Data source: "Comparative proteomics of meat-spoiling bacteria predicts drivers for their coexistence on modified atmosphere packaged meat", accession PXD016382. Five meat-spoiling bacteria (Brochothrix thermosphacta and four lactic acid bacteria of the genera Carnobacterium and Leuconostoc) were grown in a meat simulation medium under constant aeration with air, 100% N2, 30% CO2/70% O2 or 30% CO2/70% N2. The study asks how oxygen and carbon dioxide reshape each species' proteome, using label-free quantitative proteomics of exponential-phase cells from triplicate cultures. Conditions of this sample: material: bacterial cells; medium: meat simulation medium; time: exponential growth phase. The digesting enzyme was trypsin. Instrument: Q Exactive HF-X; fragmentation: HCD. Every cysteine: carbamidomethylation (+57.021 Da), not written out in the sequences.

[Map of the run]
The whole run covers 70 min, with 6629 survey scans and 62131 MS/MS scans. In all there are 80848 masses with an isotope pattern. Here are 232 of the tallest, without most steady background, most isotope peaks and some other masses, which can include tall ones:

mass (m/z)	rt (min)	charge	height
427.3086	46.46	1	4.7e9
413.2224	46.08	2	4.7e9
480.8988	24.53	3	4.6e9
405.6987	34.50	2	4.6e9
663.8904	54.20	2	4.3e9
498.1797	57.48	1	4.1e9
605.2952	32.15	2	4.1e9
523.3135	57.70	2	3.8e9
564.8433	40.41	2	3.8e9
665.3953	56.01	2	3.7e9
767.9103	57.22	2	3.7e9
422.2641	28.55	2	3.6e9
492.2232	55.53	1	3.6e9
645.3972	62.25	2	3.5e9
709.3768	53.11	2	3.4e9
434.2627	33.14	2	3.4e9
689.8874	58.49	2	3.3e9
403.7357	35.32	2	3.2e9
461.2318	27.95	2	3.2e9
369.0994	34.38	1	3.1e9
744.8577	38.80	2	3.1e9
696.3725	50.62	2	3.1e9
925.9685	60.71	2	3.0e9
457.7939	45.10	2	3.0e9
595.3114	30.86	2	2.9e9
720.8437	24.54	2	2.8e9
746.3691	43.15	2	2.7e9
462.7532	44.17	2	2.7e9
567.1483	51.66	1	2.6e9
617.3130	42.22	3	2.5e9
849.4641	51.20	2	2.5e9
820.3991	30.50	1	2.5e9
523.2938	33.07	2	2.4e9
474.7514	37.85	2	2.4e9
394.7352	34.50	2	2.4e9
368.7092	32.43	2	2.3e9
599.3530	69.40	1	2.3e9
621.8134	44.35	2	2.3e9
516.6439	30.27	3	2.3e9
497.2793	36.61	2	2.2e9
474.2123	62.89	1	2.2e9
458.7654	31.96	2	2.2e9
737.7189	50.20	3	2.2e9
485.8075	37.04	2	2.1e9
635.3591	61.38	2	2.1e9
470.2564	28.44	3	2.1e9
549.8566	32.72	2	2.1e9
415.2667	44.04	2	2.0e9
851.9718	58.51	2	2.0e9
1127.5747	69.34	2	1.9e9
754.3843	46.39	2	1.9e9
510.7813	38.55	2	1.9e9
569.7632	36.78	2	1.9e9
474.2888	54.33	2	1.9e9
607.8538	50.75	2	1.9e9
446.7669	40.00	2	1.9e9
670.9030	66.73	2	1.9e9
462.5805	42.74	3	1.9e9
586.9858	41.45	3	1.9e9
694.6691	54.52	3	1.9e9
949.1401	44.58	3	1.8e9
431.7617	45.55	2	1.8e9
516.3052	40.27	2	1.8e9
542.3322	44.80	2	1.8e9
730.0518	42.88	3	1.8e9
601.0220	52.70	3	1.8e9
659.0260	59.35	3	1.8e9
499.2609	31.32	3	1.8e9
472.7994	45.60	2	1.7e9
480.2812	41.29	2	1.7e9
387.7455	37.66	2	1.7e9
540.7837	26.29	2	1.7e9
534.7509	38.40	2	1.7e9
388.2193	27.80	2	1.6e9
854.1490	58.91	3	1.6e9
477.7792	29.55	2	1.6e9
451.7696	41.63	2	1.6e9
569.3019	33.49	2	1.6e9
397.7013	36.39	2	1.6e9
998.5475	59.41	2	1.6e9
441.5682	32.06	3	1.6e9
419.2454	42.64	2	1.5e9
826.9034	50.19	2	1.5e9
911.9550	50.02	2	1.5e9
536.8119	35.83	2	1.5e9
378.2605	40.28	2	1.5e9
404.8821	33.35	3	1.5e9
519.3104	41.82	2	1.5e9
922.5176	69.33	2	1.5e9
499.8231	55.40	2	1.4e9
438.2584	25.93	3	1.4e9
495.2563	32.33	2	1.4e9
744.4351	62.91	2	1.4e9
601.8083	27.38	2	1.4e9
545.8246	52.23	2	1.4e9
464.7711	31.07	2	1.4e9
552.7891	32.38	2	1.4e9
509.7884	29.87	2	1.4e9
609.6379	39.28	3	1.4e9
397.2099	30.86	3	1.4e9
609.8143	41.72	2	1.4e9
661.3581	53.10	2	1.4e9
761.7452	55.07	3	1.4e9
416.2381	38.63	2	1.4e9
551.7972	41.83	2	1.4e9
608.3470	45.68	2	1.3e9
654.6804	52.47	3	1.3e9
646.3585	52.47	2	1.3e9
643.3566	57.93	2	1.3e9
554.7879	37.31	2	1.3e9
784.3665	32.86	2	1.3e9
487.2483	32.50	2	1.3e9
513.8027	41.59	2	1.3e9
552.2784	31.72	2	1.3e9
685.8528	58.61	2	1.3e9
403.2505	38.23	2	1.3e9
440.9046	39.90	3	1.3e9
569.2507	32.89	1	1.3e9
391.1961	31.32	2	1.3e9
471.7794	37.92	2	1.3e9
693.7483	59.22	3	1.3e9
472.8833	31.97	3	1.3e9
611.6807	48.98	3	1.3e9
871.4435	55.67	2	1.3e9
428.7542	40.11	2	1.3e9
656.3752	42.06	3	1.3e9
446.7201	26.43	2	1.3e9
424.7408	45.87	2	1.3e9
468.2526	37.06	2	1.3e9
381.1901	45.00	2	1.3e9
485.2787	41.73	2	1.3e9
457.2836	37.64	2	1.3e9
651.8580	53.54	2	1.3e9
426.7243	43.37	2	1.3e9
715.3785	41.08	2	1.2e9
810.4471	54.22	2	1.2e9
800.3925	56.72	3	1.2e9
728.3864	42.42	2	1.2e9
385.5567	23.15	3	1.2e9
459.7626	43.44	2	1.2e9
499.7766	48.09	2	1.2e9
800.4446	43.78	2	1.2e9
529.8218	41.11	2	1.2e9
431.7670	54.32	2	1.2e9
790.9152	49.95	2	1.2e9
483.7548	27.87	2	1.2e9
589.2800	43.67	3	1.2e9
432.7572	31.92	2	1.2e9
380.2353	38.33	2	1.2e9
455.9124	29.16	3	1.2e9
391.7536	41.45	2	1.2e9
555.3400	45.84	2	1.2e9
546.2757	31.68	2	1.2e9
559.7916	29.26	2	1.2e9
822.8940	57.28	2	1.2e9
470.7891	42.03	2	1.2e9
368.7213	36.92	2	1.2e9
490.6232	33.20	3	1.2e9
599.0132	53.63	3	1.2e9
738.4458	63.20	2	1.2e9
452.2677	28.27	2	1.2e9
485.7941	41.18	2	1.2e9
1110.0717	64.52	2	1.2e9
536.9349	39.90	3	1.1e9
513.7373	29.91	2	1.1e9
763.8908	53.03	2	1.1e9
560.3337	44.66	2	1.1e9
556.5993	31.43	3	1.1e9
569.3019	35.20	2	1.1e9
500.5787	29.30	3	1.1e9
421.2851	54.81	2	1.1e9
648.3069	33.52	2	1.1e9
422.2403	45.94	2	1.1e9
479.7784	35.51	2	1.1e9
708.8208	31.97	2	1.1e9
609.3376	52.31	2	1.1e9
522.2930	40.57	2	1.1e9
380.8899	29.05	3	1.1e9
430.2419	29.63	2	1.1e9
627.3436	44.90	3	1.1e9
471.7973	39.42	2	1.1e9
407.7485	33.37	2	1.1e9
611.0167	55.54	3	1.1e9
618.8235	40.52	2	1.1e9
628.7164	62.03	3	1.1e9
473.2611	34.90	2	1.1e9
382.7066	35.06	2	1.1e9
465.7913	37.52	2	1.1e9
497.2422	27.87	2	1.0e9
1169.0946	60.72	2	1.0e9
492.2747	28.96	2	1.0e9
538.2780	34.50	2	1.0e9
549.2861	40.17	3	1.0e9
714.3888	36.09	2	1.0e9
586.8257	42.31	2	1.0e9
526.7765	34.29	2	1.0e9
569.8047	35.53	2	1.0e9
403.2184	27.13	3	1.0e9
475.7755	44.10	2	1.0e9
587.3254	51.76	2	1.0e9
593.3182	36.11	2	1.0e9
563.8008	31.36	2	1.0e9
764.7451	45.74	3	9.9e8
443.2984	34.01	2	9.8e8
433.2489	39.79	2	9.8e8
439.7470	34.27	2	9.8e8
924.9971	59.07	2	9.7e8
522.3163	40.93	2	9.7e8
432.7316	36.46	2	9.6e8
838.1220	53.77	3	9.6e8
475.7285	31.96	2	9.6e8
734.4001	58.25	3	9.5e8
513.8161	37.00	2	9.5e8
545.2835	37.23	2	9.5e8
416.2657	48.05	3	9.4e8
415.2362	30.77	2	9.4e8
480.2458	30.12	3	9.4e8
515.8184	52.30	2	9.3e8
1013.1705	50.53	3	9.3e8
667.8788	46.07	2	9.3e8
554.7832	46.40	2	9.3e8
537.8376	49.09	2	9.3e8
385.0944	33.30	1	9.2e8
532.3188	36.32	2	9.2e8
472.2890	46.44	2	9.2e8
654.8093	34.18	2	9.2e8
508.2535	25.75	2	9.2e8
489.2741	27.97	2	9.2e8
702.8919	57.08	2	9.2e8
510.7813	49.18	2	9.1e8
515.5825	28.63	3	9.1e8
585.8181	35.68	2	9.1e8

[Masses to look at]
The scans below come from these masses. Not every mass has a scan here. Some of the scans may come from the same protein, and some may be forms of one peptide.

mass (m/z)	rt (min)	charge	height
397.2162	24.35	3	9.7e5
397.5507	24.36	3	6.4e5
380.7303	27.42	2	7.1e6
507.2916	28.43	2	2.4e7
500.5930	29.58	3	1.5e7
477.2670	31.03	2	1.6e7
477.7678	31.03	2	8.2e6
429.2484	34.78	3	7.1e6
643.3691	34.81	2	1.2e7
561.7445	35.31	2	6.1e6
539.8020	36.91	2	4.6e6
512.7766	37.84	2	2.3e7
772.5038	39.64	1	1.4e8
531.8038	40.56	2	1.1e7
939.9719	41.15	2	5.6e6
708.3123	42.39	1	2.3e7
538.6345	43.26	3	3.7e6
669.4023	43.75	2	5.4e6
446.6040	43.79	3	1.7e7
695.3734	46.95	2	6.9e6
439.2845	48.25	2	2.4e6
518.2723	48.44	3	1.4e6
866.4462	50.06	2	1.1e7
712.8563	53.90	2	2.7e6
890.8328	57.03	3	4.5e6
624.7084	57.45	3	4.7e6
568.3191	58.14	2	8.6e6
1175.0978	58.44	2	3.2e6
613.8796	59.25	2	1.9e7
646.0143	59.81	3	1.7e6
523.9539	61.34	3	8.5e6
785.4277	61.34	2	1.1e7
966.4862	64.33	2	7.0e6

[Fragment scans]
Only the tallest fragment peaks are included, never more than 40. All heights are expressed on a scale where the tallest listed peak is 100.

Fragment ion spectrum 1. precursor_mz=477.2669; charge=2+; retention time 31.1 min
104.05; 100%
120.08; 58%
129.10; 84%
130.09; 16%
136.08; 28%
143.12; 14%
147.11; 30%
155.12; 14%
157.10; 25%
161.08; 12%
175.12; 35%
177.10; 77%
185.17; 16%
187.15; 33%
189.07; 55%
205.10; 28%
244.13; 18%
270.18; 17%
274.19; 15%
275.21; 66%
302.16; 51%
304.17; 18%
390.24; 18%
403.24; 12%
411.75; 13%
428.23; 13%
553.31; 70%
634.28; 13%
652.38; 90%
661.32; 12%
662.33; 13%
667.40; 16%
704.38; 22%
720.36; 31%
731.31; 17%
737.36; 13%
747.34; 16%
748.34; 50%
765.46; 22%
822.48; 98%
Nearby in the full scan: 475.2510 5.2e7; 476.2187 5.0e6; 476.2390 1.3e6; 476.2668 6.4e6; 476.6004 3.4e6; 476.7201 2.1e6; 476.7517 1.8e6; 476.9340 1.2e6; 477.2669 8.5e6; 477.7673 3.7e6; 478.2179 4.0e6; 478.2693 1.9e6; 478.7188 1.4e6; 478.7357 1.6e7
Assignments: 147.11 y1, 275.21 y2, 390.24 y3, 553.31 y4, 652.38 y5, 765.46 y6, 822.48 y7, 411.75 y7 2+, 189.07 b2, 302.16 b3, 129.10 y1-H2O, 130.09 y1-NH3, 161.08 a2, 244.13 int DK, 270.18 int GIV, 104.05 imm. M, 136.08 imm. Y
Suggested sequence: MGIVYDKK - 0.99

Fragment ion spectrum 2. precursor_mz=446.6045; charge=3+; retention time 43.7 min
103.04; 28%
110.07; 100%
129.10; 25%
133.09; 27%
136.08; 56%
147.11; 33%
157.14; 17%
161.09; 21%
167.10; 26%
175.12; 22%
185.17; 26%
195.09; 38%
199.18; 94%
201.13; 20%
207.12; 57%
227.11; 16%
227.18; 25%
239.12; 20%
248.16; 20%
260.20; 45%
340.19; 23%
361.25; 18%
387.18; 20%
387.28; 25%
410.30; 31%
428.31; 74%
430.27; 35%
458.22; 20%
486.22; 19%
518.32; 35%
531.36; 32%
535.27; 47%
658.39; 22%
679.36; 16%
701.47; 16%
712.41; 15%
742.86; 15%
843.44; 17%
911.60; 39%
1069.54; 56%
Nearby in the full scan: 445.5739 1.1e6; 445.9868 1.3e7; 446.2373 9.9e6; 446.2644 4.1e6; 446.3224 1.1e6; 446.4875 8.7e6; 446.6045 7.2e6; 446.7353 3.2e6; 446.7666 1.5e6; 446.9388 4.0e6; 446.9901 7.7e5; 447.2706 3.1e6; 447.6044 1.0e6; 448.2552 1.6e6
Assignments: 147.11 y1, 248.16 y2, 361.25 y3, 531.36 y5, 701.47 y7, 911.60 y9, 129.10 y1-H2O, 161.09 a2, 110.07 imm. H
Suggested sequence: TSTHPLAVGILTK - 0.99
Apparently also in the isolation window: LLAGYGHPEMGHMLVR (4+), giving 175.12 y1, 227.18 b2, 387.28 y3, 518.32 y4, 843.44 y7, 1069.54 y9

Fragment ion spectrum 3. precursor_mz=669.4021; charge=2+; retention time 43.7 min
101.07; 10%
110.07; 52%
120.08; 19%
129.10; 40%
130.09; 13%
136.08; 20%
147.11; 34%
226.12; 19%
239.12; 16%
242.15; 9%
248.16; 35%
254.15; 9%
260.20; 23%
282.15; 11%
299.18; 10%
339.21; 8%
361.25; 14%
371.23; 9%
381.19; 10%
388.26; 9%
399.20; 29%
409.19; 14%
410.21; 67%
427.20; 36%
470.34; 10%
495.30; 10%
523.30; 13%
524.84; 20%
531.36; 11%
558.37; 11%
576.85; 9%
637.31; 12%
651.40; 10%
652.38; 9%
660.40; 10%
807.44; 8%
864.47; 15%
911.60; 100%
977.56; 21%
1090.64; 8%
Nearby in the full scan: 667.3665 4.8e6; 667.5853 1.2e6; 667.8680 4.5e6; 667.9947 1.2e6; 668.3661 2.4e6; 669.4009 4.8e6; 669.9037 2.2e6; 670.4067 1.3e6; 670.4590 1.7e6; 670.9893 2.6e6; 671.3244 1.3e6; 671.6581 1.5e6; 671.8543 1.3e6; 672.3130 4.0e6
The same neutral mass as scan 2, at another charge and at about the same time. Shared peaks include scan 2's y1, y2, y3, y5 and y9.
Assignments: 147.11 y1, 248.16 y2, 361.25 y3, 531.36 y5, 911.60 y9, 524.84 y10 2+, 427.20 b4, 807.44 b8, 864.47 b9, 977.56 b10, 1090.64 b11, 129.10 y1-H2O, 130.09 y1-NH3, 409.19 b4-H2O, 399.20 a4, 660.40 precursor-H2O 2+, 239.12 int TH, 110.07 imm. H
Suggested sequence: TSTHPLAVGILTK - 0.99

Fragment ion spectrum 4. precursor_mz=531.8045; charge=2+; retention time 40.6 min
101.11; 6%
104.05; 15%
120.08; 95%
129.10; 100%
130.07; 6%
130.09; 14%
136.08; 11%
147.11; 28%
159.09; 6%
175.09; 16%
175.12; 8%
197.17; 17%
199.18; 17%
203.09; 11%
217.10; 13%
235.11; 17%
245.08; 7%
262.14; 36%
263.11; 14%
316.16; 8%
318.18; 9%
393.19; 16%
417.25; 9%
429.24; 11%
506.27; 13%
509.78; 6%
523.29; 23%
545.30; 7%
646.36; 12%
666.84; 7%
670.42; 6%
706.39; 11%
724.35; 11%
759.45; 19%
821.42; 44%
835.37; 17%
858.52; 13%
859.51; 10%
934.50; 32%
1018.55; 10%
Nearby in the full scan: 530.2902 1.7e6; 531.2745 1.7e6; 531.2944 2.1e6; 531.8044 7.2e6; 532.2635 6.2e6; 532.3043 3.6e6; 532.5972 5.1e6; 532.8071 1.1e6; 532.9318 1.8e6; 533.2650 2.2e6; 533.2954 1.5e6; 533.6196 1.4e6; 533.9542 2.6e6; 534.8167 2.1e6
Assignments: 147.11 y1, 262.14 y2, 393.19 y3, 506.27 y4, 706.39 y6, 821.42 y7, 934.50 y8, 670.42 b6, 129.10 y1-H2O, 130.09 y1-NH3, 101.11 a1, 523.29 precursor-NH3 2+, 316.16 int IDS, 429.24 int IDSI, 104.05 imm. M
Suggested sequence: KIDSILMDK - 0.99
Apparently also in the isolation window: FDENACVIIRDDK (3+), giving 263.11 b2, 646.36 y5, 759.45 y6, 858.52 y7, 1018.55 y8

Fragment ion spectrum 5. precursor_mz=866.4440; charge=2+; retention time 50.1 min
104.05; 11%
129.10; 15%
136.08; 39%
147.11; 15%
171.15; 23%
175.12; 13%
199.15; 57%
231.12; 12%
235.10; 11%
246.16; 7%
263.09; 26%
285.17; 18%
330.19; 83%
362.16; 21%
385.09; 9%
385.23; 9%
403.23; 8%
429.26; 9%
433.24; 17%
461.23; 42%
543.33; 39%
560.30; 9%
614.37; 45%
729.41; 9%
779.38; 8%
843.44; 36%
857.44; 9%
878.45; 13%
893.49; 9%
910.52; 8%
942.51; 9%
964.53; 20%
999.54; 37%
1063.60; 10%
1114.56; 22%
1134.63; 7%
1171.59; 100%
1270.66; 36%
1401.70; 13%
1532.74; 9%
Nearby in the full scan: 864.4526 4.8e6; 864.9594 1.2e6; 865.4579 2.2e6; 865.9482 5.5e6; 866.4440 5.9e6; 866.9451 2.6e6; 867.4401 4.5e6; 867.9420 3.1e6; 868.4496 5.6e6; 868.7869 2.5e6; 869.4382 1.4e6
Assignments: 175.12 y1, 246.16 y2, 543.33 y5, 614.37 y6, 729.41 y7, 843.44 y8, 942.51 y9, 999.54 y10, 1114.56 y11, 1171.59 y12, 1270.66 y13, 1401.70 y14, 1532.74 y15, 199.15 b2, 330.19 b3, 461.23 b4, 560.30 b5, 171.15 a2, 433.24 a4, 231.12 int VM, 235.10 int MM-CO, 263.09 int MM, 362.16 int VMM, 104.05 imm. M
Suggested sequence: VVMMVGDGVNDAPSLAR as its M+1 isotope - 0.99

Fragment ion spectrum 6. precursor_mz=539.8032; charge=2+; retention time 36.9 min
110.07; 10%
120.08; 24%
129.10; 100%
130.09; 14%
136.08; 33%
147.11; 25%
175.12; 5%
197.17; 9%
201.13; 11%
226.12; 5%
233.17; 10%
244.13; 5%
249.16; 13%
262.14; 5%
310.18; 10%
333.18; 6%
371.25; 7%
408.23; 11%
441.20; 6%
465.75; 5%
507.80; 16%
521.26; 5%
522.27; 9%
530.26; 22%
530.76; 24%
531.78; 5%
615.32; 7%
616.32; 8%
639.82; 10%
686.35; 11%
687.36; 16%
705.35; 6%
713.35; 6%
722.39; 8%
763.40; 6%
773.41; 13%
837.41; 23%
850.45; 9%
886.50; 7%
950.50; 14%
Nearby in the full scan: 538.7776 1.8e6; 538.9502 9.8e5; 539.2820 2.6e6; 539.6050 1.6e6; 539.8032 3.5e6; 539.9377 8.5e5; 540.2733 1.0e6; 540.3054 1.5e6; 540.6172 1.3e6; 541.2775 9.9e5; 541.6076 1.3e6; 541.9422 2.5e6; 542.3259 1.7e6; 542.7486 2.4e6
Relative to scan 4, the neutral mass is about 16.00 Da heavier. Shared peaks include scan 4's y1 and y2. Shifted by that mass: scan 4's y4 to 522.27, y6 to 722.39, y7 to 837.41, y8 to 950.50.
Assignments: 147.11 y1, 262.14 y2, 522.27 y4, 722.39 y6, 837.41 y7, 950.50 y8, 129.10 y1-H2O, 130.09 y1-NH3, 244.13 y2-H2O, 705.35 y6-NH3, 773.41 y7-CH4SO, 886.50 y8-CH4SO, 507.80 precursor-CH4SO 2+
Suggested sequence: KIDSILM(ox)DK - 0.99

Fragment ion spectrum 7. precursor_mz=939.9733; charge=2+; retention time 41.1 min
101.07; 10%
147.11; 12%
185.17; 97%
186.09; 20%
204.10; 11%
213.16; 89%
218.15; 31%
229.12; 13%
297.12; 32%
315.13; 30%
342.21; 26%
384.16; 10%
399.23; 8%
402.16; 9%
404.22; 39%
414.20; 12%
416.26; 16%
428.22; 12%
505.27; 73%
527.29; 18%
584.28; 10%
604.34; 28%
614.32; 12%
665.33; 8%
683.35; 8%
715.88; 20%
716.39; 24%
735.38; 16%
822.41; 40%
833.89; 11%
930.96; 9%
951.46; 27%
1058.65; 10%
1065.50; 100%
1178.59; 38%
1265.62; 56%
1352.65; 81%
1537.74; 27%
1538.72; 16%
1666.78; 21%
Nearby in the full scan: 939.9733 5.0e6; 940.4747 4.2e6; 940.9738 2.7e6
Assignments: 147.11 y1, 218.15 y2, 404.22 y4, 505.27 y5, 604.34 y6, 735.38 y7, 822.41 y8, 951.46 y9, 1065.50 y10, 1178.59 y11, 1265.62 y12, 1352.65 y13, 1537.74 y15, 1666.78 y16, 833.89 y16 2+, 213.16 b2, 342.21 b3, 399.23 b4, 527.29 b5, 614.32 b6, 683.35 b7-H2O, 185.17 a2, 930.96 precursor-H2O 2+, 186.09 int GQ, 229.12 int VE, 297.12 int EGQ-H2O, 315.13 int EGQ, 402.16 int EGQS, 414.20 int VEGQ, 101.07 imm. Q
Suggested sequence: IVEGQSSINESMVTGEAK - 0.99

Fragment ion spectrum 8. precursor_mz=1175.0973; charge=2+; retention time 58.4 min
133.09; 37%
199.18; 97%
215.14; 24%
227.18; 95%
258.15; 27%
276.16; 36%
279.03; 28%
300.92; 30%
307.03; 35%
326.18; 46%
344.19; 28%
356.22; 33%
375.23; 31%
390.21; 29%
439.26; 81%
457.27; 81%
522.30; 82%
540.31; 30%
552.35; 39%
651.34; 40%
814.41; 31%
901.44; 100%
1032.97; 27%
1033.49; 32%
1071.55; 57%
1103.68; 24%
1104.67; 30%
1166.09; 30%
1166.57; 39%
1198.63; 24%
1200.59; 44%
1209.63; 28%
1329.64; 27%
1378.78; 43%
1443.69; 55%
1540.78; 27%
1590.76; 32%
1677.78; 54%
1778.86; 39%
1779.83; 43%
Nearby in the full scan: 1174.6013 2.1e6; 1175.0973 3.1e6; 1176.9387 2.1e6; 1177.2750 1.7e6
Assignments: 276.16 y2, 375.23 y3, 522.30 y4, 651.34 y5, 814.41 y6, 901.44 y7, 1071.55 y9, 1200.59 y10, 1329.64 y11, 1443.69 y12, 1590.76 y13, 1677.78 y14, 227.18 b2, 356.22 b3, 457.27 b4, 258.15 y2-H2O, 439.26 b4-H2O, 552.35 b5-H2O, 199.18 a2, 1166.09 precursor-NH3 2+, 215.14 int TL, 326.18 int IET-H2O, 344.19 int IET
Suggested sequence: IIETLTSFNEEGISYEFVEK as its M+1 isotope - 0.99

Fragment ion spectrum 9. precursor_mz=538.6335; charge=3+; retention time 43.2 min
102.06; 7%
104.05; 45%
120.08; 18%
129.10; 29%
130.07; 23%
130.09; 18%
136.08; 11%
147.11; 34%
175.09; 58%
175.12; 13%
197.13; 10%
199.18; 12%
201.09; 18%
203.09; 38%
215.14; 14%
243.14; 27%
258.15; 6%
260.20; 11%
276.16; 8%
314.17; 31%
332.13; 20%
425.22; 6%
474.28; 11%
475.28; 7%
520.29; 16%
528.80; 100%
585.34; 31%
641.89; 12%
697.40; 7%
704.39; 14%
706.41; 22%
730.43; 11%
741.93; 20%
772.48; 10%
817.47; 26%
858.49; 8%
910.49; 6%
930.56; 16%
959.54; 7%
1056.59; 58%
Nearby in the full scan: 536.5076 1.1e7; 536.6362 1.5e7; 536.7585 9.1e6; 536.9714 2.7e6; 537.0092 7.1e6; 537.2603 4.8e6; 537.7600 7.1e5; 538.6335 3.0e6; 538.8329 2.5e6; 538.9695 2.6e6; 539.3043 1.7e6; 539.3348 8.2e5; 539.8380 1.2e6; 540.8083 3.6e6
Assignments: 147.11 y1, 730.43 y6, 858.49 y7, 959.54 y8, 1056.59 y9, 528.80 y9 2+, 585.34 y10 2+, 641.89 y11 2+, 706.41 y12 2+, 741.93 y13 2+, 203.09 b2, 332.13 b3, 129.10 y1-H2O, 130.09 y1-NH3, 258.15 y2-H2O, 130.07 y2-NH3 2+, 520.29 y9-NH3 2+, 697.40 y12-H2O 2+, 175.09 a2, 201.09 int AE, 215.14 int EL-CO, 243.14 int EL, 314.17 int AEL, 102.06 imm. E, 104.05 imm. M
Suggested sequence: MAELLPTQANRLEK - 0.99

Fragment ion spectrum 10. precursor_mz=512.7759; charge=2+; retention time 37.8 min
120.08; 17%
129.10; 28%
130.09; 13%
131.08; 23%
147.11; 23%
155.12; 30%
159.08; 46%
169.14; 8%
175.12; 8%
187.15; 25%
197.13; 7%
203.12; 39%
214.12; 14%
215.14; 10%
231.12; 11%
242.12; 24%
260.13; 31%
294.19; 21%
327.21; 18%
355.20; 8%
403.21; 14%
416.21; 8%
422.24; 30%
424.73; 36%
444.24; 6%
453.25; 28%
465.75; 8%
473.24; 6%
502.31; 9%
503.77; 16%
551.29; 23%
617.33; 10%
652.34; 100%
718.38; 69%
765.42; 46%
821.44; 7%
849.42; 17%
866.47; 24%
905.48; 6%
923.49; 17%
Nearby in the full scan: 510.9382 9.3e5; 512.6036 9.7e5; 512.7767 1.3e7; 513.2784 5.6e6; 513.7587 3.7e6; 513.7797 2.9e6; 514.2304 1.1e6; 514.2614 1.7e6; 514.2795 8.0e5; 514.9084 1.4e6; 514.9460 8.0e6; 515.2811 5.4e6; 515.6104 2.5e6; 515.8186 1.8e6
Assignments: 147.11 y1, 294.19 y2, 422.24 y4, 551.29 y5, 652.34 y6, 765.42 y7, 866.47 y8, 923.49 y9, 159.08 b2, 260.13 b3, 129.10 y1-H2O, 130.09 y1-NH3, 424.73 y8-H2O 2+, 905.48 y9-H2O, 453.25 y9-H2O 2+, 242.12 b3-H2O, 355.20 b4-H2O, 131.08 a2, 503.77 precursor-H2O 2+, 187.15 int TL-CO, 197.13 int TL-H2O, 215.14 int TL, 120.08 imm. F
Suggested sequence: TGTLTEGAFK - 0.99

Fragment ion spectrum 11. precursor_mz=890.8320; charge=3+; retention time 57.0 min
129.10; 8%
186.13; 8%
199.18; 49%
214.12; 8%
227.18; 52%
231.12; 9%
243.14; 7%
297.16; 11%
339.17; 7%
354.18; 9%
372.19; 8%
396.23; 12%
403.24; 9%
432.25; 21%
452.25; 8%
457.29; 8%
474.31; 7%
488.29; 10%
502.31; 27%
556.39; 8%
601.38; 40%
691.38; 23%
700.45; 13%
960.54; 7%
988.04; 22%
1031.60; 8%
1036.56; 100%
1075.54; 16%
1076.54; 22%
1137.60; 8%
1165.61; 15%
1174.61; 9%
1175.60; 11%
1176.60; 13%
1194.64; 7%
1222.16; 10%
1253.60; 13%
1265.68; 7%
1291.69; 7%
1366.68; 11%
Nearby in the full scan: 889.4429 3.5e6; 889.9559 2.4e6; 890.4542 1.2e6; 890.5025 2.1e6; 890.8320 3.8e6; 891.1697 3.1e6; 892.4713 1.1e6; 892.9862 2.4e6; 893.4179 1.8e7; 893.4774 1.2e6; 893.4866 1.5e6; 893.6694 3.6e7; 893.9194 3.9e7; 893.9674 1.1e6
Assignments: 432.25 y4, 960.54 y9, 1031.60 y10, 1194.64 y11, 1265.68 y12, 988.04 y19 2+, 1036.56 y20 2+, 1165.61 y24 2+, 1222.16 y25 2+, 227.18 b2, 129.10 y1-H2O, 1174.61 b13-H2O, 199.18 a2, 243.14 int EI, 339.17 int GSPP
Suggested sequence: IILGGGSPPPSSEIVAYATEGLKPTSK as its M+1 isotope - 0.90

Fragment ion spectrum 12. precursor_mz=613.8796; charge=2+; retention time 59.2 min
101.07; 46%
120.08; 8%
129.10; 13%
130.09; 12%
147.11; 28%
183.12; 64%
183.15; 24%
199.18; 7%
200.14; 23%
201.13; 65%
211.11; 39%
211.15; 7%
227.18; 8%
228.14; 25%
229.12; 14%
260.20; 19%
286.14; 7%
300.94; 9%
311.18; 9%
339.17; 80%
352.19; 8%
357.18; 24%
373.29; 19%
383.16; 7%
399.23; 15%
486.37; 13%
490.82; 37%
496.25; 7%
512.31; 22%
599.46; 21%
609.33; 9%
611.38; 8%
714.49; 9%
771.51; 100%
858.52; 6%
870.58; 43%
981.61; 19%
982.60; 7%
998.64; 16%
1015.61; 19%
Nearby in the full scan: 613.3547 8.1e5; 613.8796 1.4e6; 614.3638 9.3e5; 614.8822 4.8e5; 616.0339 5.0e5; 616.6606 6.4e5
Assignments: 147.11 y1, 260.20 y2, 373.29 y3, 486.37 y4, 599.46 y5, 714.49 y6, 771.51 y7, 870.58 y8, 998.64 y9, 229.12 b2, 357.18 b3, 129.10 y1-H2O, 130.09 y1-NH3, 981.61 y9-NH3, 490.82 y9-H2O 2+, 211.11 b2-H2O, 339.17 b3-H2O, 496.25 b5-NH3, 201.13 a2, 199.18 int LL-CO, 200.14 int VQ-CO, 227.18 int LL, 228.14 int VQ, 286.14 int GDL, 399.23 int GDLL, 101.07 imm. Q
Suggested sequence: EVQVGDLLLIK - 0.99

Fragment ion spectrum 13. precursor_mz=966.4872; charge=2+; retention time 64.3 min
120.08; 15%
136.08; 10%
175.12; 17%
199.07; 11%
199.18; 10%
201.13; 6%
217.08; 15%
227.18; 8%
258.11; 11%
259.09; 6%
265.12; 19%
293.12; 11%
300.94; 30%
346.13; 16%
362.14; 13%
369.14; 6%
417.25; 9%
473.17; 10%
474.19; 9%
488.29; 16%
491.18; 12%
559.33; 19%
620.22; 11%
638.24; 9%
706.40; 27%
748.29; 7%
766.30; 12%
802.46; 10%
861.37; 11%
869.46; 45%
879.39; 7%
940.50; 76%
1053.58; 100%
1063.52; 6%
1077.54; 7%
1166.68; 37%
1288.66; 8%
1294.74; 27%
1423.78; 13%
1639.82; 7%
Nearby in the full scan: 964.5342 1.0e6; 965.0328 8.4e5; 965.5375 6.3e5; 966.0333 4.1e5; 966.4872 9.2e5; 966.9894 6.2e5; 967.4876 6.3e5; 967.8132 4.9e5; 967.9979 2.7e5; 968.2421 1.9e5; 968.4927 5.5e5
Assignments: 175.12 y1, 417.25 y3, 488.29 y4, 559.33 y5, 706.40 y6, 869.46 y7, 940.50 y8, 1053.58 y9, 1166.68 y10, 1294.74 y11, 1423.78 y12, 293.12 b2, 638.24 b5, 766.30 b6, 879.39 b7, 1063.52 b9, 362.14 b3-H2O, 491.18 b4-H2O, 620.22 b5-H2O, 748.29 b6-H2O, 861.37 b7-H2O, 265.12 a2, 199.07 int SE-H2O, 199.18 int IL-CO, 217.08 int SE, 227.18 int IL, 258.11 int EQ, 259.09 int EE, 346.13 int SEE, 474.19 int SEEQ, 120.08 imm. F, 136.08 imm. Y
Suggested sequence: EYSEEQILAYFAALER - 0.99

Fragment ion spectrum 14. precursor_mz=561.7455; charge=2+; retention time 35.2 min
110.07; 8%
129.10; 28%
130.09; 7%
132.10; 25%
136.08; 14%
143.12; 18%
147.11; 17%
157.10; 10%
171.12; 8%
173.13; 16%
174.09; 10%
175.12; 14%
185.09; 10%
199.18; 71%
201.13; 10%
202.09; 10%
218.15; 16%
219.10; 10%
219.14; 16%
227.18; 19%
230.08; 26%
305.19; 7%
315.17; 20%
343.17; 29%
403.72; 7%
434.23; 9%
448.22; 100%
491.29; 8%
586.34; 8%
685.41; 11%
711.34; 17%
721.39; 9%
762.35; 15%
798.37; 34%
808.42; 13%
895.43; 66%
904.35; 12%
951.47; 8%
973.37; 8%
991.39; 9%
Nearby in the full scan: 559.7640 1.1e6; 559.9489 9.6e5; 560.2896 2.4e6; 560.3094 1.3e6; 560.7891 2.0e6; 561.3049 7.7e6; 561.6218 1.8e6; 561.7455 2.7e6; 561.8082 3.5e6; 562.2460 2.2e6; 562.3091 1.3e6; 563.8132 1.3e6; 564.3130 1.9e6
Assignments: no ion series assigned
Suggested sequence: not identified

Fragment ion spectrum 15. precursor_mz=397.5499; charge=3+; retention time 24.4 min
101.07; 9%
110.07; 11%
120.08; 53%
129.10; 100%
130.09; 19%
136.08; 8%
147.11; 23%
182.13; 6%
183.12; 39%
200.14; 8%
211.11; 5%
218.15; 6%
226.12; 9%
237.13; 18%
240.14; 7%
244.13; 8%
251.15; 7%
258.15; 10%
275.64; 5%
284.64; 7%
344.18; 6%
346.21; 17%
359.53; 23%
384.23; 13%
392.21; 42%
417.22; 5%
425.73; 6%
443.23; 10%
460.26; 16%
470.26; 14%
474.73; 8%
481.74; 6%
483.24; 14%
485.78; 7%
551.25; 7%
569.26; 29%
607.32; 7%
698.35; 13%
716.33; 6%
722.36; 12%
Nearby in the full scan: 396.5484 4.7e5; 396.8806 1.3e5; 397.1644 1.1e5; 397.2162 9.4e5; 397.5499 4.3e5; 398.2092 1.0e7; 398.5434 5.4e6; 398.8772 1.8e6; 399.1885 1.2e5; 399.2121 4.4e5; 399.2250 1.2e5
Assignments: 147.11 y1, 218.15 y2, 698.35 y6, 481.74 y8 2+, 130.09 y1-NH3, 200.14 y2-H2O, 110.07 imm. H, 136.08 imm. Y
Suggested sequence: VKTYDDHIAK as its M+1 isotope - 0.65

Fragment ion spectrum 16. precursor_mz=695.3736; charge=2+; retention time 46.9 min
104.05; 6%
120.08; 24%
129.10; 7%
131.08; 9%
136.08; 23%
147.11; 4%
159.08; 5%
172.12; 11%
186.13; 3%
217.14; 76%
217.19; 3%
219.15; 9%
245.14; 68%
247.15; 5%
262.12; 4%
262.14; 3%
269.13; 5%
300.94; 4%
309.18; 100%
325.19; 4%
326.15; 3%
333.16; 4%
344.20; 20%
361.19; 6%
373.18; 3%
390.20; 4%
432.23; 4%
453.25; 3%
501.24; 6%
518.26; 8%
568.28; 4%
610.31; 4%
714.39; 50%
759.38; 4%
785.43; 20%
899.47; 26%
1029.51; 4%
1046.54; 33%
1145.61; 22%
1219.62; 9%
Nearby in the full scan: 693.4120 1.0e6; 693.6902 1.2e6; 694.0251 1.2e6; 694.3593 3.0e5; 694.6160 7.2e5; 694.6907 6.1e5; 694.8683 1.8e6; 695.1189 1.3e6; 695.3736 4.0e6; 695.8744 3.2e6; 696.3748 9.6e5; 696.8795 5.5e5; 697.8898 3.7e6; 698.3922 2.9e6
Assignments: 147.11 y1, 262.14 y2, 390.20 y3, 518.26 y4, 714.39 y6, 785.43 y7, 899.47 y8, 1046.54 y9, 1145.61 y10, 245.14 b2, 344.20 b3, 129.10 y1-H2O, 373.18 y3-NH3, 501.24 y4-NH3, 1029.51 y9-NH3, 217.14 a2, 219.15 int VF-CO, 247.15 int VF, 262.12 int FN, 325.19 int PVQ, 333.16 int FNA, 361.19 int VFN, 432.23 int VFNA, 453.25 int PVQQ, 568.28 int PVQQD, 104.05 imm. M, 120.08 imm. F
Suggested sequence: MIVFNAPVQQDK - 0.99

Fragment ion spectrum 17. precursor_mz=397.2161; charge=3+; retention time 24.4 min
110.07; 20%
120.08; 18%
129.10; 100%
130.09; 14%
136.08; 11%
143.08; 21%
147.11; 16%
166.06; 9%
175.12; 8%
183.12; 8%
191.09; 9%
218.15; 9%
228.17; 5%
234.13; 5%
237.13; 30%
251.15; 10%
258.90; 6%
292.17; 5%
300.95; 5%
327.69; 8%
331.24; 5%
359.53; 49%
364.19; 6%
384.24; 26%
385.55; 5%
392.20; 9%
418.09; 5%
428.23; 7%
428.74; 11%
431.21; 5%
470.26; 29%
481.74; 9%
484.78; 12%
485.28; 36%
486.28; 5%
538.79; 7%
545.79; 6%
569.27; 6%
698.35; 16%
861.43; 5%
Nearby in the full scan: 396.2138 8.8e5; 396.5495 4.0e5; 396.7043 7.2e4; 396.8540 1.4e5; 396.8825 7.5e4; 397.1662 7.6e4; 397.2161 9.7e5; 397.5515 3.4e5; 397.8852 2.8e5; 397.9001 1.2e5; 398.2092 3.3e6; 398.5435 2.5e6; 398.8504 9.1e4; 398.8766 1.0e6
Assignments: 147.11 y1, 218.15 y2, 331.24 y3, 292.17 y5 2+, 698.35 y6, 431.21 y7 2+, 481.74 y8 2+, 545.79 y9 2+, 364.19 y9 3+, 228.17 b2, 129.10 y1-H2O, 130.09 y1-NH3, 110.07 imm. H, 136.08 imm. Y
Suggested sequence: VKTYDDHIAK - 0.99

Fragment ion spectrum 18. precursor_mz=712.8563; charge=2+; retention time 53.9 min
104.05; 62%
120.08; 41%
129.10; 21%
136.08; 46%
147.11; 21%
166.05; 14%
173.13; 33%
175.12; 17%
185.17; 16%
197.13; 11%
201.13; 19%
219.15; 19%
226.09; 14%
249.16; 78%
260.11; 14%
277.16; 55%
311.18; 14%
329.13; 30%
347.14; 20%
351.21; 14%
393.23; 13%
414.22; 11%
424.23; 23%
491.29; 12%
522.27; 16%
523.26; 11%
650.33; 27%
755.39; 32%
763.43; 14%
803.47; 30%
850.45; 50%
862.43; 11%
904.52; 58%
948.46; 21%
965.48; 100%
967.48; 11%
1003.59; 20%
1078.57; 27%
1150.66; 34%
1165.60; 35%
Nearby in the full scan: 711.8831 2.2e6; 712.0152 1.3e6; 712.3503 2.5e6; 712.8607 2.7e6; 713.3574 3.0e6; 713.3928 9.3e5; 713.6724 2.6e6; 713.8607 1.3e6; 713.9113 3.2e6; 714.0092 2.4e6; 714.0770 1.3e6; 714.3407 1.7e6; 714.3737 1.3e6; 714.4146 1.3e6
Assignments: 175.12 y1, 393.23 y3, 522.27 y4, 650.33 y5, 763.43 y6, 850.45 y7, 965.48 y8, 1078.57 y9, 1165.60 y10, 260.11 b3, 347.14 b4, 948.46 y8-NH3, 329.13 b4-H2O, 173.13 int SI-CO, 201.13 int SI, 104.05 imm. M, 120.08 imm. F
Suggested sequence: AGMSIDSLQEFAR - 0.99

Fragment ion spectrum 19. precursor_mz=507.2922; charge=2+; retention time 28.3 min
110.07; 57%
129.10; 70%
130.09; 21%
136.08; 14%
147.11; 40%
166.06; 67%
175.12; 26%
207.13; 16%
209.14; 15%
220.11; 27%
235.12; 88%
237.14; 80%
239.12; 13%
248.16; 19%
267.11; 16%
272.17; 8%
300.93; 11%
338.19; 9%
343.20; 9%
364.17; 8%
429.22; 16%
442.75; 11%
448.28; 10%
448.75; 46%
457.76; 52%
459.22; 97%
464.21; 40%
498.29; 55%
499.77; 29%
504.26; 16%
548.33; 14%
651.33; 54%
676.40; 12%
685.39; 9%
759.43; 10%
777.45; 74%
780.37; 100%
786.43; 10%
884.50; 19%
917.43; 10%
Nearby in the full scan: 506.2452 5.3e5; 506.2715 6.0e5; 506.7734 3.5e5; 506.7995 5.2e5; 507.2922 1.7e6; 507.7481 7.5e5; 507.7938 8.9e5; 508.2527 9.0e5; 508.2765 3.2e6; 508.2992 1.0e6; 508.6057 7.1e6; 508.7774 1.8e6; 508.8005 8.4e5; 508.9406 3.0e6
Assignments: 147.11 y1, 248.16 y2, 448.28 y4, 676.40 y6, 777.45 y7, 457.76 y8 2+, 237.14 b2, 338.19 b3, 129.10 y1-H2O, 130.09 y1-NH3, 759.43 y7-H2O, 448.75 y8-H2O 2+, 209.14 a2, 498.29 precursor-H2O 2+, 110.07 imm. H
Suggested sequence: VHTVESLTK - 0.99

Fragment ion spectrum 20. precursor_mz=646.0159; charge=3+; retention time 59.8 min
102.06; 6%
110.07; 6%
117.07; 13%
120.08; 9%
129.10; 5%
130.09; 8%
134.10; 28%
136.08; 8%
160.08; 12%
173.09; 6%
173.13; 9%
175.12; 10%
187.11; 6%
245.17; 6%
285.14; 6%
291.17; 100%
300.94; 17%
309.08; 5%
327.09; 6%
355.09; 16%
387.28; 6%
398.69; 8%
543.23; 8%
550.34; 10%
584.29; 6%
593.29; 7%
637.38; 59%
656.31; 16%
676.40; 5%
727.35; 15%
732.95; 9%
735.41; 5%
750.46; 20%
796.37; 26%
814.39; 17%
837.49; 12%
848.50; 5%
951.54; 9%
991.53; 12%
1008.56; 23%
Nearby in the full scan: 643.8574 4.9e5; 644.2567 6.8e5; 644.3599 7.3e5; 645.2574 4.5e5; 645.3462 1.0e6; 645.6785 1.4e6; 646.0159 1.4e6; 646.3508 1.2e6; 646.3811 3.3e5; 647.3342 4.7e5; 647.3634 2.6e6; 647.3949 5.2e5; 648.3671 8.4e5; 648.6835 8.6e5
Assignments: 175.12 y1, 387.28 y3, 550.34 y4, 637.38 y5, 750.46 y6, 837.49 y7, 951.54 y8, 1008.56 y9, 285.14 b2, 543.23 b4, 656.31 b5, 727.35 b6, 814.39 b7, 593.29 b11 2+, 991.53 y9-NH3, 796.37 b7-H2O, 398.69 b7-H2O 2+, 584.29 b11-H2O 2+, 102.06 imm. E, 110.07 imm. H, 120.08 imm. F, 136.08 imm. Y
Suggested sequence: HFEELASLGNSISYLVR as its M+1 isotope - 0.99

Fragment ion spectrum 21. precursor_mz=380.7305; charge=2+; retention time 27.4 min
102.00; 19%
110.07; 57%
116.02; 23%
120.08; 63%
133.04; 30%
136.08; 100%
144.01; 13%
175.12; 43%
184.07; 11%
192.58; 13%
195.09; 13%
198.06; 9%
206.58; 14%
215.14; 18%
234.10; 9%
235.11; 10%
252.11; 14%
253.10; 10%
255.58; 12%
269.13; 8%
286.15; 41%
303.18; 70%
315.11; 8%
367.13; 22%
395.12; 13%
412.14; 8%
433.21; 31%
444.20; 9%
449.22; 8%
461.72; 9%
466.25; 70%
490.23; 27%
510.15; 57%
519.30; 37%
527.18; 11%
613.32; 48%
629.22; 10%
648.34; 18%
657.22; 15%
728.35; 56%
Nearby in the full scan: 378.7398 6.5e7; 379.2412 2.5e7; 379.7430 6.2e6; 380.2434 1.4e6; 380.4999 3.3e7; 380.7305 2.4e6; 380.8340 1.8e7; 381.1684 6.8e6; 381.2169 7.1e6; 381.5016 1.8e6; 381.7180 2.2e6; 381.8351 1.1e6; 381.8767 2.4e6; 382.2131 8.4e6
Assignments: no ion series assigned
Suggested sequence: no reliable match

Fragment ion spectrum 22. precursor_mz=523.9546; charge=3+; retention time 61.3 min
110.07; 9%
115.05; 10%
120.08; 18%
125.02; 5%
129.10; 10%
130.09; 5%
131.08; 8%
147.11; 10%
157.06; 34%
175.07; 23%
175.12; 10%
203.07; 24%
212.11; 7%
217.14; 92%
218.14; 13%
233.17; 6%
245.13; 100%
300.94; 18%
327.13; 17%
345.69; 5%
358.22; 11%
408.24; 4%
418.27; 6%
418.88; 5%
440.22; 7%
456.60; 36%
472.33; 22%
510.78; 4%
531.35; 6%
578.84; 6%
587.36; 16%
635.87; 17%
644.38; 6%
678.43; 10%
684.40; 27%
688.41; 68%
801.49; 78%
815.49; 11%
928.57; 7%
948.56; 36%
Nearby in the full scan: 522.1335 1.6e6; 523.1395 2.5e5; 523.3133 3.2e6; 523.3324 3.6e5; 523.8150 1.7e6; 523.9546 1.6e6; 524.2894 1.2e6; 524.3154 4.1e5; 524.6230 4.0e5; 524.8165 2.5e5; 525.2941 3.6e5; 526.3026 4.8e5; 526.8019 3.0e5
Assignments: 147.11 y1, 418.27 y4, 531.35 y5, 678.43 y6, 815.49 y7, 408.24 y7 2+, 928.57 y8, 578.84 y10 2+, 635.87 y11 2+, 684.40 y12 2+, 456.60 y12 3+, 203.07 b2, 129.10 y1-H2O, 130.09 y1-NH3, 175.07 a2, 327.13 int DPN, 440.22 int PNDI, 110.07 imm. H, 120.08 imm. F
Suggested sequence: SDPNDILHFLSLAK - 0.99
Apparently also in the isolation window: PFITDILAR (2+), giving 175.12 y1, 245.13 b2, 358.22 b3, 472.33 y4, 587.36 y5, 688.41 y6, 801.49 y7, 948.56 y8

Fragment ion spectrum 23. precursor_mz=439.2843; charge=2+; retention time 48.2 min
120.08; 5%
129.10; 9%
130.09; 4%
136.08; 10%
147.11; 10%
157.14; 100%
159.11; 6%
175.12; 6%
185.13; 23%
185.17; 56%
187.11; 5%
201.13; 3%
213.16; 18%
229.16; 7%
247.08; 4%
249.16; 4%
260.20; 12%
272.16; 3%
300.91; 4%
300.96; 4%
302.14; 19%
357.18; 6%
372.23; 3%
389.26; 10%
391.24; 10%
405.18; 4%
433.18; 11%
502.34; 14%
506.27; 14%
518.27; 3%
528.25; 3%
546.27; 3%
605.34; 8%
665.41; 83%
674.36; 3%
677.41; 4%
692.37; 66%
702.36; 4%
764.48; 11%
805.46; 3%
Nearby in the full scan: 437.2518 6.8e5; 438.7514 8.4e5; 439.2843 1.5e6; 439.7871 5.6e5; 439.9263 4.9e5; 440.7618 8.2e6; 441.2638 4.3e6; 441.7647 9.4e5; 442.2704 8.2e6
Assignments: 175.12 y1, 389.26 y3, 502.34 y4, 665.41 y5, 764.48 y6, 213.16 b2, 372.23 y3-NH3, 185.17 a2, 136.08 imm. Y
Suggested sequence: IVYLTIR - 0.99

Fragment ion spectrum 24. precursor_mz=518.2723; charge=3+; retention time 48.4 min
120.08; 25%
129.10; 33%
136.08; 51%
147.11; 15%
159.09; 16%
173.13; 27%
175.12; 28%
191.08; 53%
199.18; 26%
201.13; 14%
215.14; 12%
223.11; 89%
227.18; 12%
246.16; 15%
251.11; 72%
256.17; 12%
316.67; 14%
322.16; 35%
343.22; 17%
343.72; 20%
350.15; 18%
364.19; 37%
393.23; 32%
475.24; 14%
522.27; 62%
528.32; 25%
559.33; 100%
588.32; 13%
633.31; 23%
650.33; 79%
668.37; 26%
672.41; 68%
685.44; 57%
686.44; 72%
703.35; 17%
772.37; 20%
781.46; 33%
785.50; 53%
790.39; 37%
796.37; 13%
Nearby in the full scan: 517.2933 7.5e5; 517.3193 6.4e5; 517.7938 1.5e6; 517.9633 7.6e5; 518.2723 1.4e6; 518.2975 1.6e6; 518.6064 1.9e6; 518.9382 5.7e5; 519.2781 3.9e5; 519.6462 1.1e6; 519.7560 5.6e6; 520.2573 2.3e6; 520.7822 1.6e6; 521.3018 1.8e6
Relative to scan 18, this peptide measures about 128.10 Da heavier. The peaks in common include scan 18's y1, y3, y4 and y5. Shifted by that mass: scan 18's b4 to 475.24 (b5 here).
Assignments: 175.12 y1, 246.16 y2, 393.23 y3, 522.27 y4, 650.33 y5, 475.24 b5, 588.32 b6, 703.35 b7, 790.39 b8, 633.31 y5-NH3, 316.67 y5-H2O 2+, 772.37 b8-H2O, 120.08 imm. F
Suggested sequence: KAGMSIDSLQEFAR - 0.99
Apparently also in the isolation window: SYLIGEVVR (2+), giving 251.11 b2, 364.19 b3, 559.33 y5, 672.41 y6, 785.50 y7

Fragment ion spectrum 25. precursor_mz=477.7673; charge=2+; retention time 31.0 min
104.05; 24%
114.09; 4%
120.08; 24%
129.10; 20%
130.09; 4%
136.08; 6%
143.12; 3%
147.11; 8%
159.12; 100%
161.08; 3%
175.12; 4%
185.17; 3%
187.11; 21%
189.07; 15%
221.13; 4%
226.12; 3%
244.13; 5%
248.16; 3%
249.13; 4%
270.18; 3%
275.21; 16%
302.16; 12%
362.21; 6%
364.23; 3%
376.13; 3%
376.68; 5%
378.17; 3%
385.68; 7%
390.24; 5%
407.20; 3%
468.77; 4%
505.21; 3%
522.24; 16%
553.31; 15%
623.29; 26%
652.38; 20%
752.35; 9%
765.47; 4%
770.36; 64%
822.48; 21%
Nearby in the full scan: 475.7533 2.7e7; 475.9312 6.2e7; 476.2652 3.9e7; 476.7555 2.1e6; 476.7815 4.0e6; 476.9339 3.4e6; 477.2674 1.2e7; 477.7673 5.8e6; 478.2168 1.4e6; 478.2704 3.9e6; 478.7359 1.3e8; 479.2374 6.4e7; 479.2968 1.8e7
Assignments: 147.11 y1, 275.21 y2, 390.24 y3, 553.31 y4, 652.38 y5, 765.47 y6, 822.48 y7, 189.07 b2, 302.16 b3, 129.10 y1-H2O, 130.09 y1-NH3, 161.08 a2, 270.18 int GIV, 378.17 int VYD, 407.20 int YDK, 104.05 imm. M, 136.08 imm. Y
Suggested sequence: MGIVYDKK as its M+1 isotope - 0.99

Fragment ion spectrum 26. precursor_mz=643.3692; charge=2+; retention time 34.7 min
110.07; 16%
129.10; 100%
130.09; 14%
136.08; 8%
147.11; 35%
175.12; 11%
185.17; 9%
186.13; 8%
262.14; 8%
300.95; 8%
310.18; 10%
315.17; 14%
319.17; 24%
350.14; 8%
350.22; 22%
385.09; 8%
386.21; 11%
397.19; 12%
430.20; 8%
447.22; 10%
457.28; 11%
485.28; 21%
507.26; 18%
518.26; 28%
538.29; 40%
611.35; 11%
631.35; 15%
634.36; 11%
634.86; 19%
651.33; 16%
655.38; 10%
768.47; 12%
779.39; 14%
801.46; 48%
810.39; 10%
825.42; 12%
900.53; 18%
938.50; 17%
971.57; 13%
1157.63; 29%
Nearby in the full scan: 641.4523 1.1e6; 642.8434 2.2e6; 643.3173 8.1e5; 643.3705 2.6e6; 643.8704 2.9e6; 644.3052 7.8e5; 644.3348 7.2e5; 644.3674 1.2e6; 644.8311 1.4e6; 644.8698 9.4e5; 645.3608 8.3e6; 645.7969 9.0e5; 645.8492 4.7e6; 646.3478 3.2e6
Assignments: 147.11 y1, 262.14 y2, 319.17 y3, 447.22 y4, 518.26 y5, 631.35 y6, 801.46 y8, 900.53 y9, 971.57 y10, 1157.63 y12, 186.13 b2, 315.17 b3, 386.21 b4, 485.28 b5, 655.38 b7, 768.47 b8, 129.10 y1-H2O, 130.09 y1-NH3, 430.20 y4-NH3, 457.28 a5, 634.36 precursor-H2O 2+, 634.86 precursor-NH3 2+
Suggested sequence: KGEAVGLIAQGDK - 0.99

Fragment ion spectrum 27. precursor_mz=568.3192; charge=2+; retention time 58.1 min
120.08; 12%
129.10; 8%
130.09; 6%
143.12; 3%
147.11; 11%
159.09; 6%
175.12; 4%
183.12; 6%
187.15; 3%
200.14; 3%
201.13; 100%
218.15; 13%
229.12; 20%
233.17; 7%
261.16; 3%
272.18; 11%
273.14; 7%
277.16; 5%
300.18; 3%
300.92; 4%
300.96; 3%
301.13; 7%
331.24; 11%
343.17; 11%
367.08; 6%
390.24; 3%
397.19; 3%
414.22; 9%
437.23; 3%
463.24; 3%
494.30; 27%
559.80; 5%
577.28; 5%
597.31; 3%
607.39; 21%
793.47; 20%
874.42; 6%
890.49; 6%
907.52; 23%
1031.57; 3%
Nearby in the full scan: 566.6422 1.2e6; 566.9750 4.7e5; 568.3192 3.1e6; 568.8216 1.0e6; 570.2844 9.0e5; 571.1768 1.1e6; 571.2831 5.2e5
Assignments: 147.11 y1, 218.15 y2, 331.24 y3, 494.30 y4, 607.39 y5, 793.47 y6, 907.52 y7, 229.12 b2, 343.17 b3, 129.10 y1-H2O, 130.09 y1-NH3, 200.14 y2-H2O, 890.49 y7-NH3, 201.13 a2, 559.80 precursor-NH3 2+, 273.14 int NW-CO, 277.16 int IY, 300.18 int WI, 301.13 int NW, 390.24 int IYL, 414.22 int LNW, 463.24 int WIY, 577.28 int NWIY, 159.09 imm. W
Suggested sequence: DLNWIYLAK - 0.99

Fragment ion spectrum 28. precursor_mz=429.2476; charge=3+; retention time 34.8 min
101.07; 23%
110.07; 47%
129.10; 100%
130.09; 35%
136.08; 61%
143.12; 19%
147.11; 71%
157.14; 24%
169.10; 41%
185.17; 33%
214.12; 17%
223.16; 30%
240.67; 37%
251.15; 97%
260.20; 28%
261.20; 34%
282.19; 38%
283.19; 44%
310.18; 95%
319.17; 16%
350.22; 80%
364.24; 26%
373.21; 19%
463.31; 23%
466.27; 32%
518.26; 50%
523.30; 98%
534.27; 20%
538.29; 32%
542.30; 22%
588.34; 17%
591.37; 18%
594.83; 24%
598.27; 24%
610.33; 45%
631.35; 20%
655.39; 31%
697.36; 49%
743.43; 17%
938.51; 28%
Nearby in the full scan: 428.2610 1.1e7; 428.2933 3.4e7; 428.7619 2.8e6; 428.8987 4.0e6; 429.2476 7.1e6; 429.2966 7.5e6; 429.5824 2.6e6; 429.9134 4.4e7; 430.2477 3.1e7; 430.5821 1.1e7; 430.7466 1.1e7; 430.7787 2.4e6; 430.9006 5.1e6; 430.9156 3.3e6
The same neutral mass as scan 26, at another charge and at about the same time. Recurring here: scan 26's b7, y1, y3, y5 and y6.
Assignments: 147.11 y1, 319.17 y3, 518.26 y5, 631.35 y6, 542.30 b6, 655.39 b7, 129.10 y1-H2O, 130.09 y1-NH3, 169.10 b2-NH3, 101.07 imm. Q
Suggested sequence: KGEAVGLIAQGDK - 0.90
Apparently also in the isolation window: VLHIQSSGGVYK (3+), giving 310.18 y2, 350.22 b3, 463.31 b4, 466.27 y4, 523.30 y5, 591.37 b5, 610.33 y6, 697.36 y7, 938.51 y9

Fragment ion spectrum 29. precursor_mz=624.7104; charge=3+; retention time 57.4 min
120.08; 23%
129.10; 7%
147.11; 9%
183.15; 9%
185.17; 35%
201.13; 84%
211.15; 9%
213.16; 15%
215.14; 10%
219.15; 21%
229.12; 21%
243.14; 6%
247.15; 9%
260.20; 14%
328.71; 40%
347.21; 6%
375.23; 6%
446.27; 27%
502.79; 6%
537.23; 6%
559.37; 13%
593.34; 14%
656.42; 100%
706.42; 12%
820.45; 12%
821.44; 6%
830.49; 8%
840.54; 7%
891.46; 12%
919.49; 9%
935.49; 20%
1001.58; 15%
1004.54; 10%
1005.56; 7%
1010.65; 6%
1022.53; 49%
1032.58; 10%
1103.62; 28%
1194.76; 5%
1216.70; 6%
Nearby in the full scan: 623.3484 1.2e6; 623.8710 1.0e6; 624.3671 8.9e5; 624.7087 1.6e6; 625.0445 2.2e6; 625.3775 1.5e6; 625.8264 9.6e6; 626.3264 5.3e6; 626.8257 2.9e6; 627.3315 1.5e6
Assignments: 347.21 y3, 446.27 y4, 559.37 y5, 656.42 y6, 328.71 y6 2+, 840.54 y8, 1010.65 y10, 1194.76 y12, 830.49 y16 2+, 213.16 b2, 919.49 b9, 1032.58 b10, 1103.62 b11, 1216.70 b12, 706.42 y14-NH3 2+, 185.17 a2, 183.15 int IP-CO, 201.13 int VT, 211.15 int IP
Suggested sequence: VIACPHALGLAIPLVTAR - 0.99

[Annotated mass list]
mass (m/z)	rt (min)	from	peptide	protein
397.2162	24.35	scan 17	VKTYDDHIAK	MerR family transcriptional regulator (A0AAW9JZ91)
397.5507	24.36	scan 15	VKTYDDHIAK as its M+1 isotope (uncertain)	MerR family transcriptional regulator (A0AAW9JZ91), if the peptide is right
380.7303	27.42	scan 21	no label	-
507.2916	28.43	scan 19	VHTVESLTK	P-type Cu(+) transporter (A0AAW9JU17)
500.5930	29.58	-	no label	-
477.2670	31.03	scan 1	MGIVYDKK	P-type Cu(+) transporter (A0AAW9JU17)
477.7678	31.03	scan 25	MGIVYDKK as its M+1 isotope	P-type Cu(+) transporter (A0AAW9JU17)
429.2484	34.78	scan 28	KGEAVGLIAQGDK	P-type Cu(+) transporter (A0AAW9JU17)
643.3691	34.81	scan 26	KGEAVGLIAQGDK	P-type Cu(+) transporter (A0AAW9JU17)
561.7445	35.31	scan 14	no label	-
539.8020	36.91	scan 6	KIDSILM(ox)DK	P-type Cu(+) transporter (A0AAW9JU17)
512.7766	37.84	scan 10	TGTLTEGAFK	P-type Cu(+) transporter (A0AAW9JU17)
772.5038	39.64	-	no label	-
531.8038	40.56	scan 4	KIDSILMDK	P-type Cu(+) transporter (A0AAW9JU17)
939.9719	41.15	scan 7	IVEGQSSINESMVTGEAK	P-type Cu(+) transporter (A0AAW9JU17)
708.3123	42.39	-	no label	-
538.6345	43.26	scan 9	MAELLPTQANRLEK	P-type Cu(+) transporter (A0AAW9JU17)
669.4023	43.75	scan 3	TSTHPLAVGILTK	P-type Cu(+) transporter (A0AAW9JU17)
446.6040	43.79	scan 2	TSTHPLAVGILTK	P-type Cu(+) transporter (A0AAW9JU17)
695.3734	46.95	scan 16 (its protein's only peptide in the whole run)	MIVFNAPVQQDK	Uncharacterized protein (A0AAW9JTQ3) (rests on one peptide)
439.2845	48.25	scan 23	IVYLTIR	Type 1 glutamine amidotransferase-like domain-containing protein (A0AAW9K6H9)
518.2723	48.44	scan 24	KAGMSIDSLQEFAR	MerR family transcriptional regulator (A0AAW9JZ91)
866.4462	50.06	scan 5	VVMMVGDGVNDAPSLAR as its M+1 isotope	P-type Cu(+) transporter (A0AAW9JU17)
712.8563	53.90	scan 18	AGMSIDSLQEFAR	MerR family transcriptional regulator (A0AAW9JZ91)
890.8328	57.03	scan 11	IILGGGSPPPSSEIVAYATEGLKPTSK as its M+1 isotope	Type 1 glutamine amidotransferase-like domain-containing protein (A0AAW9K6H9)
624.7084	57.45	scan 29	VIACPHALGLAIPLVTAR	P-type Cu(+) transporter (A0AAW9JU17)
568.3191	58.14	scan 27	DLNWIYLAK	MerR family transcriptional regulator (A0AAW9JZ91)
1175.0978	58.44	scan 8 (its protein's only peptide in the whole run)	IIETLTSFNEEGISYEFVEK as its M+1 isotope	Uncharacterized protein (A0AAW9JTQ3) (rests on one peptide)
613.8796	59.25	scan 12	EVQVGDLLLIK	P-type Cu(+) transporter (A0AAW9JU17)
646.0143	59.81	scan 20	HFEELASLGNSISYLVR as its M+1 isotope	P-type Cu(+) transporter (A0AAW9JU17)
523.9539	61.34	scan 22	SDPNDILHFLSLAK	P-type Cu(+) transporter (A0AAW9JU17)
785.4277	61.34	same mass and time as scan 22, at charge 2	SDPNDILHFLSLAK	P-type Cu(+) transporter (A0AAW9JU17)
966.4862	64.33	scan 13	EYSEEQILAYFAALER	P-type Cu(+) transporter (A0AAW9JU17)

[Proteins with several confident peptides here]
- Scans 1, 2, 3, 4, 5, 6, 7, 9, 10, 12, 13, 19, 20, 22, 25, 26, 28 and 29: 14 peptides of P-type Cu(+) transporter (RAK27_17005, A0AAW9JU17). These scans cover residues 168-181, 192-202, 213-230, 326-343, 366-422, 464-501, 565-581 and 606-619 of its 680 residues.
- Scans 8 and 16: 2 peptides of Uncharacterized protein (RAK27_08290, A0AAW9JTQ3). These scans cover residues 1-32 of its 75 residues.
- Scans 11 and 23: 2 peptides of Type 1 glutamine amidotransferase-like domain-containing protein (RAK27_09920, A0AAW9K6H9). These scans cover residues 8-41 of its 219 residues.
- Scans 17, 18, 24 and 27: 4 peptides of MerR family transcriptional regulator (RAK27_09685, A0AAW9JZ91). These scans cover residues 43-51, 55-68 and 113-122 of its 142 residues. Scan 15 may belong here too.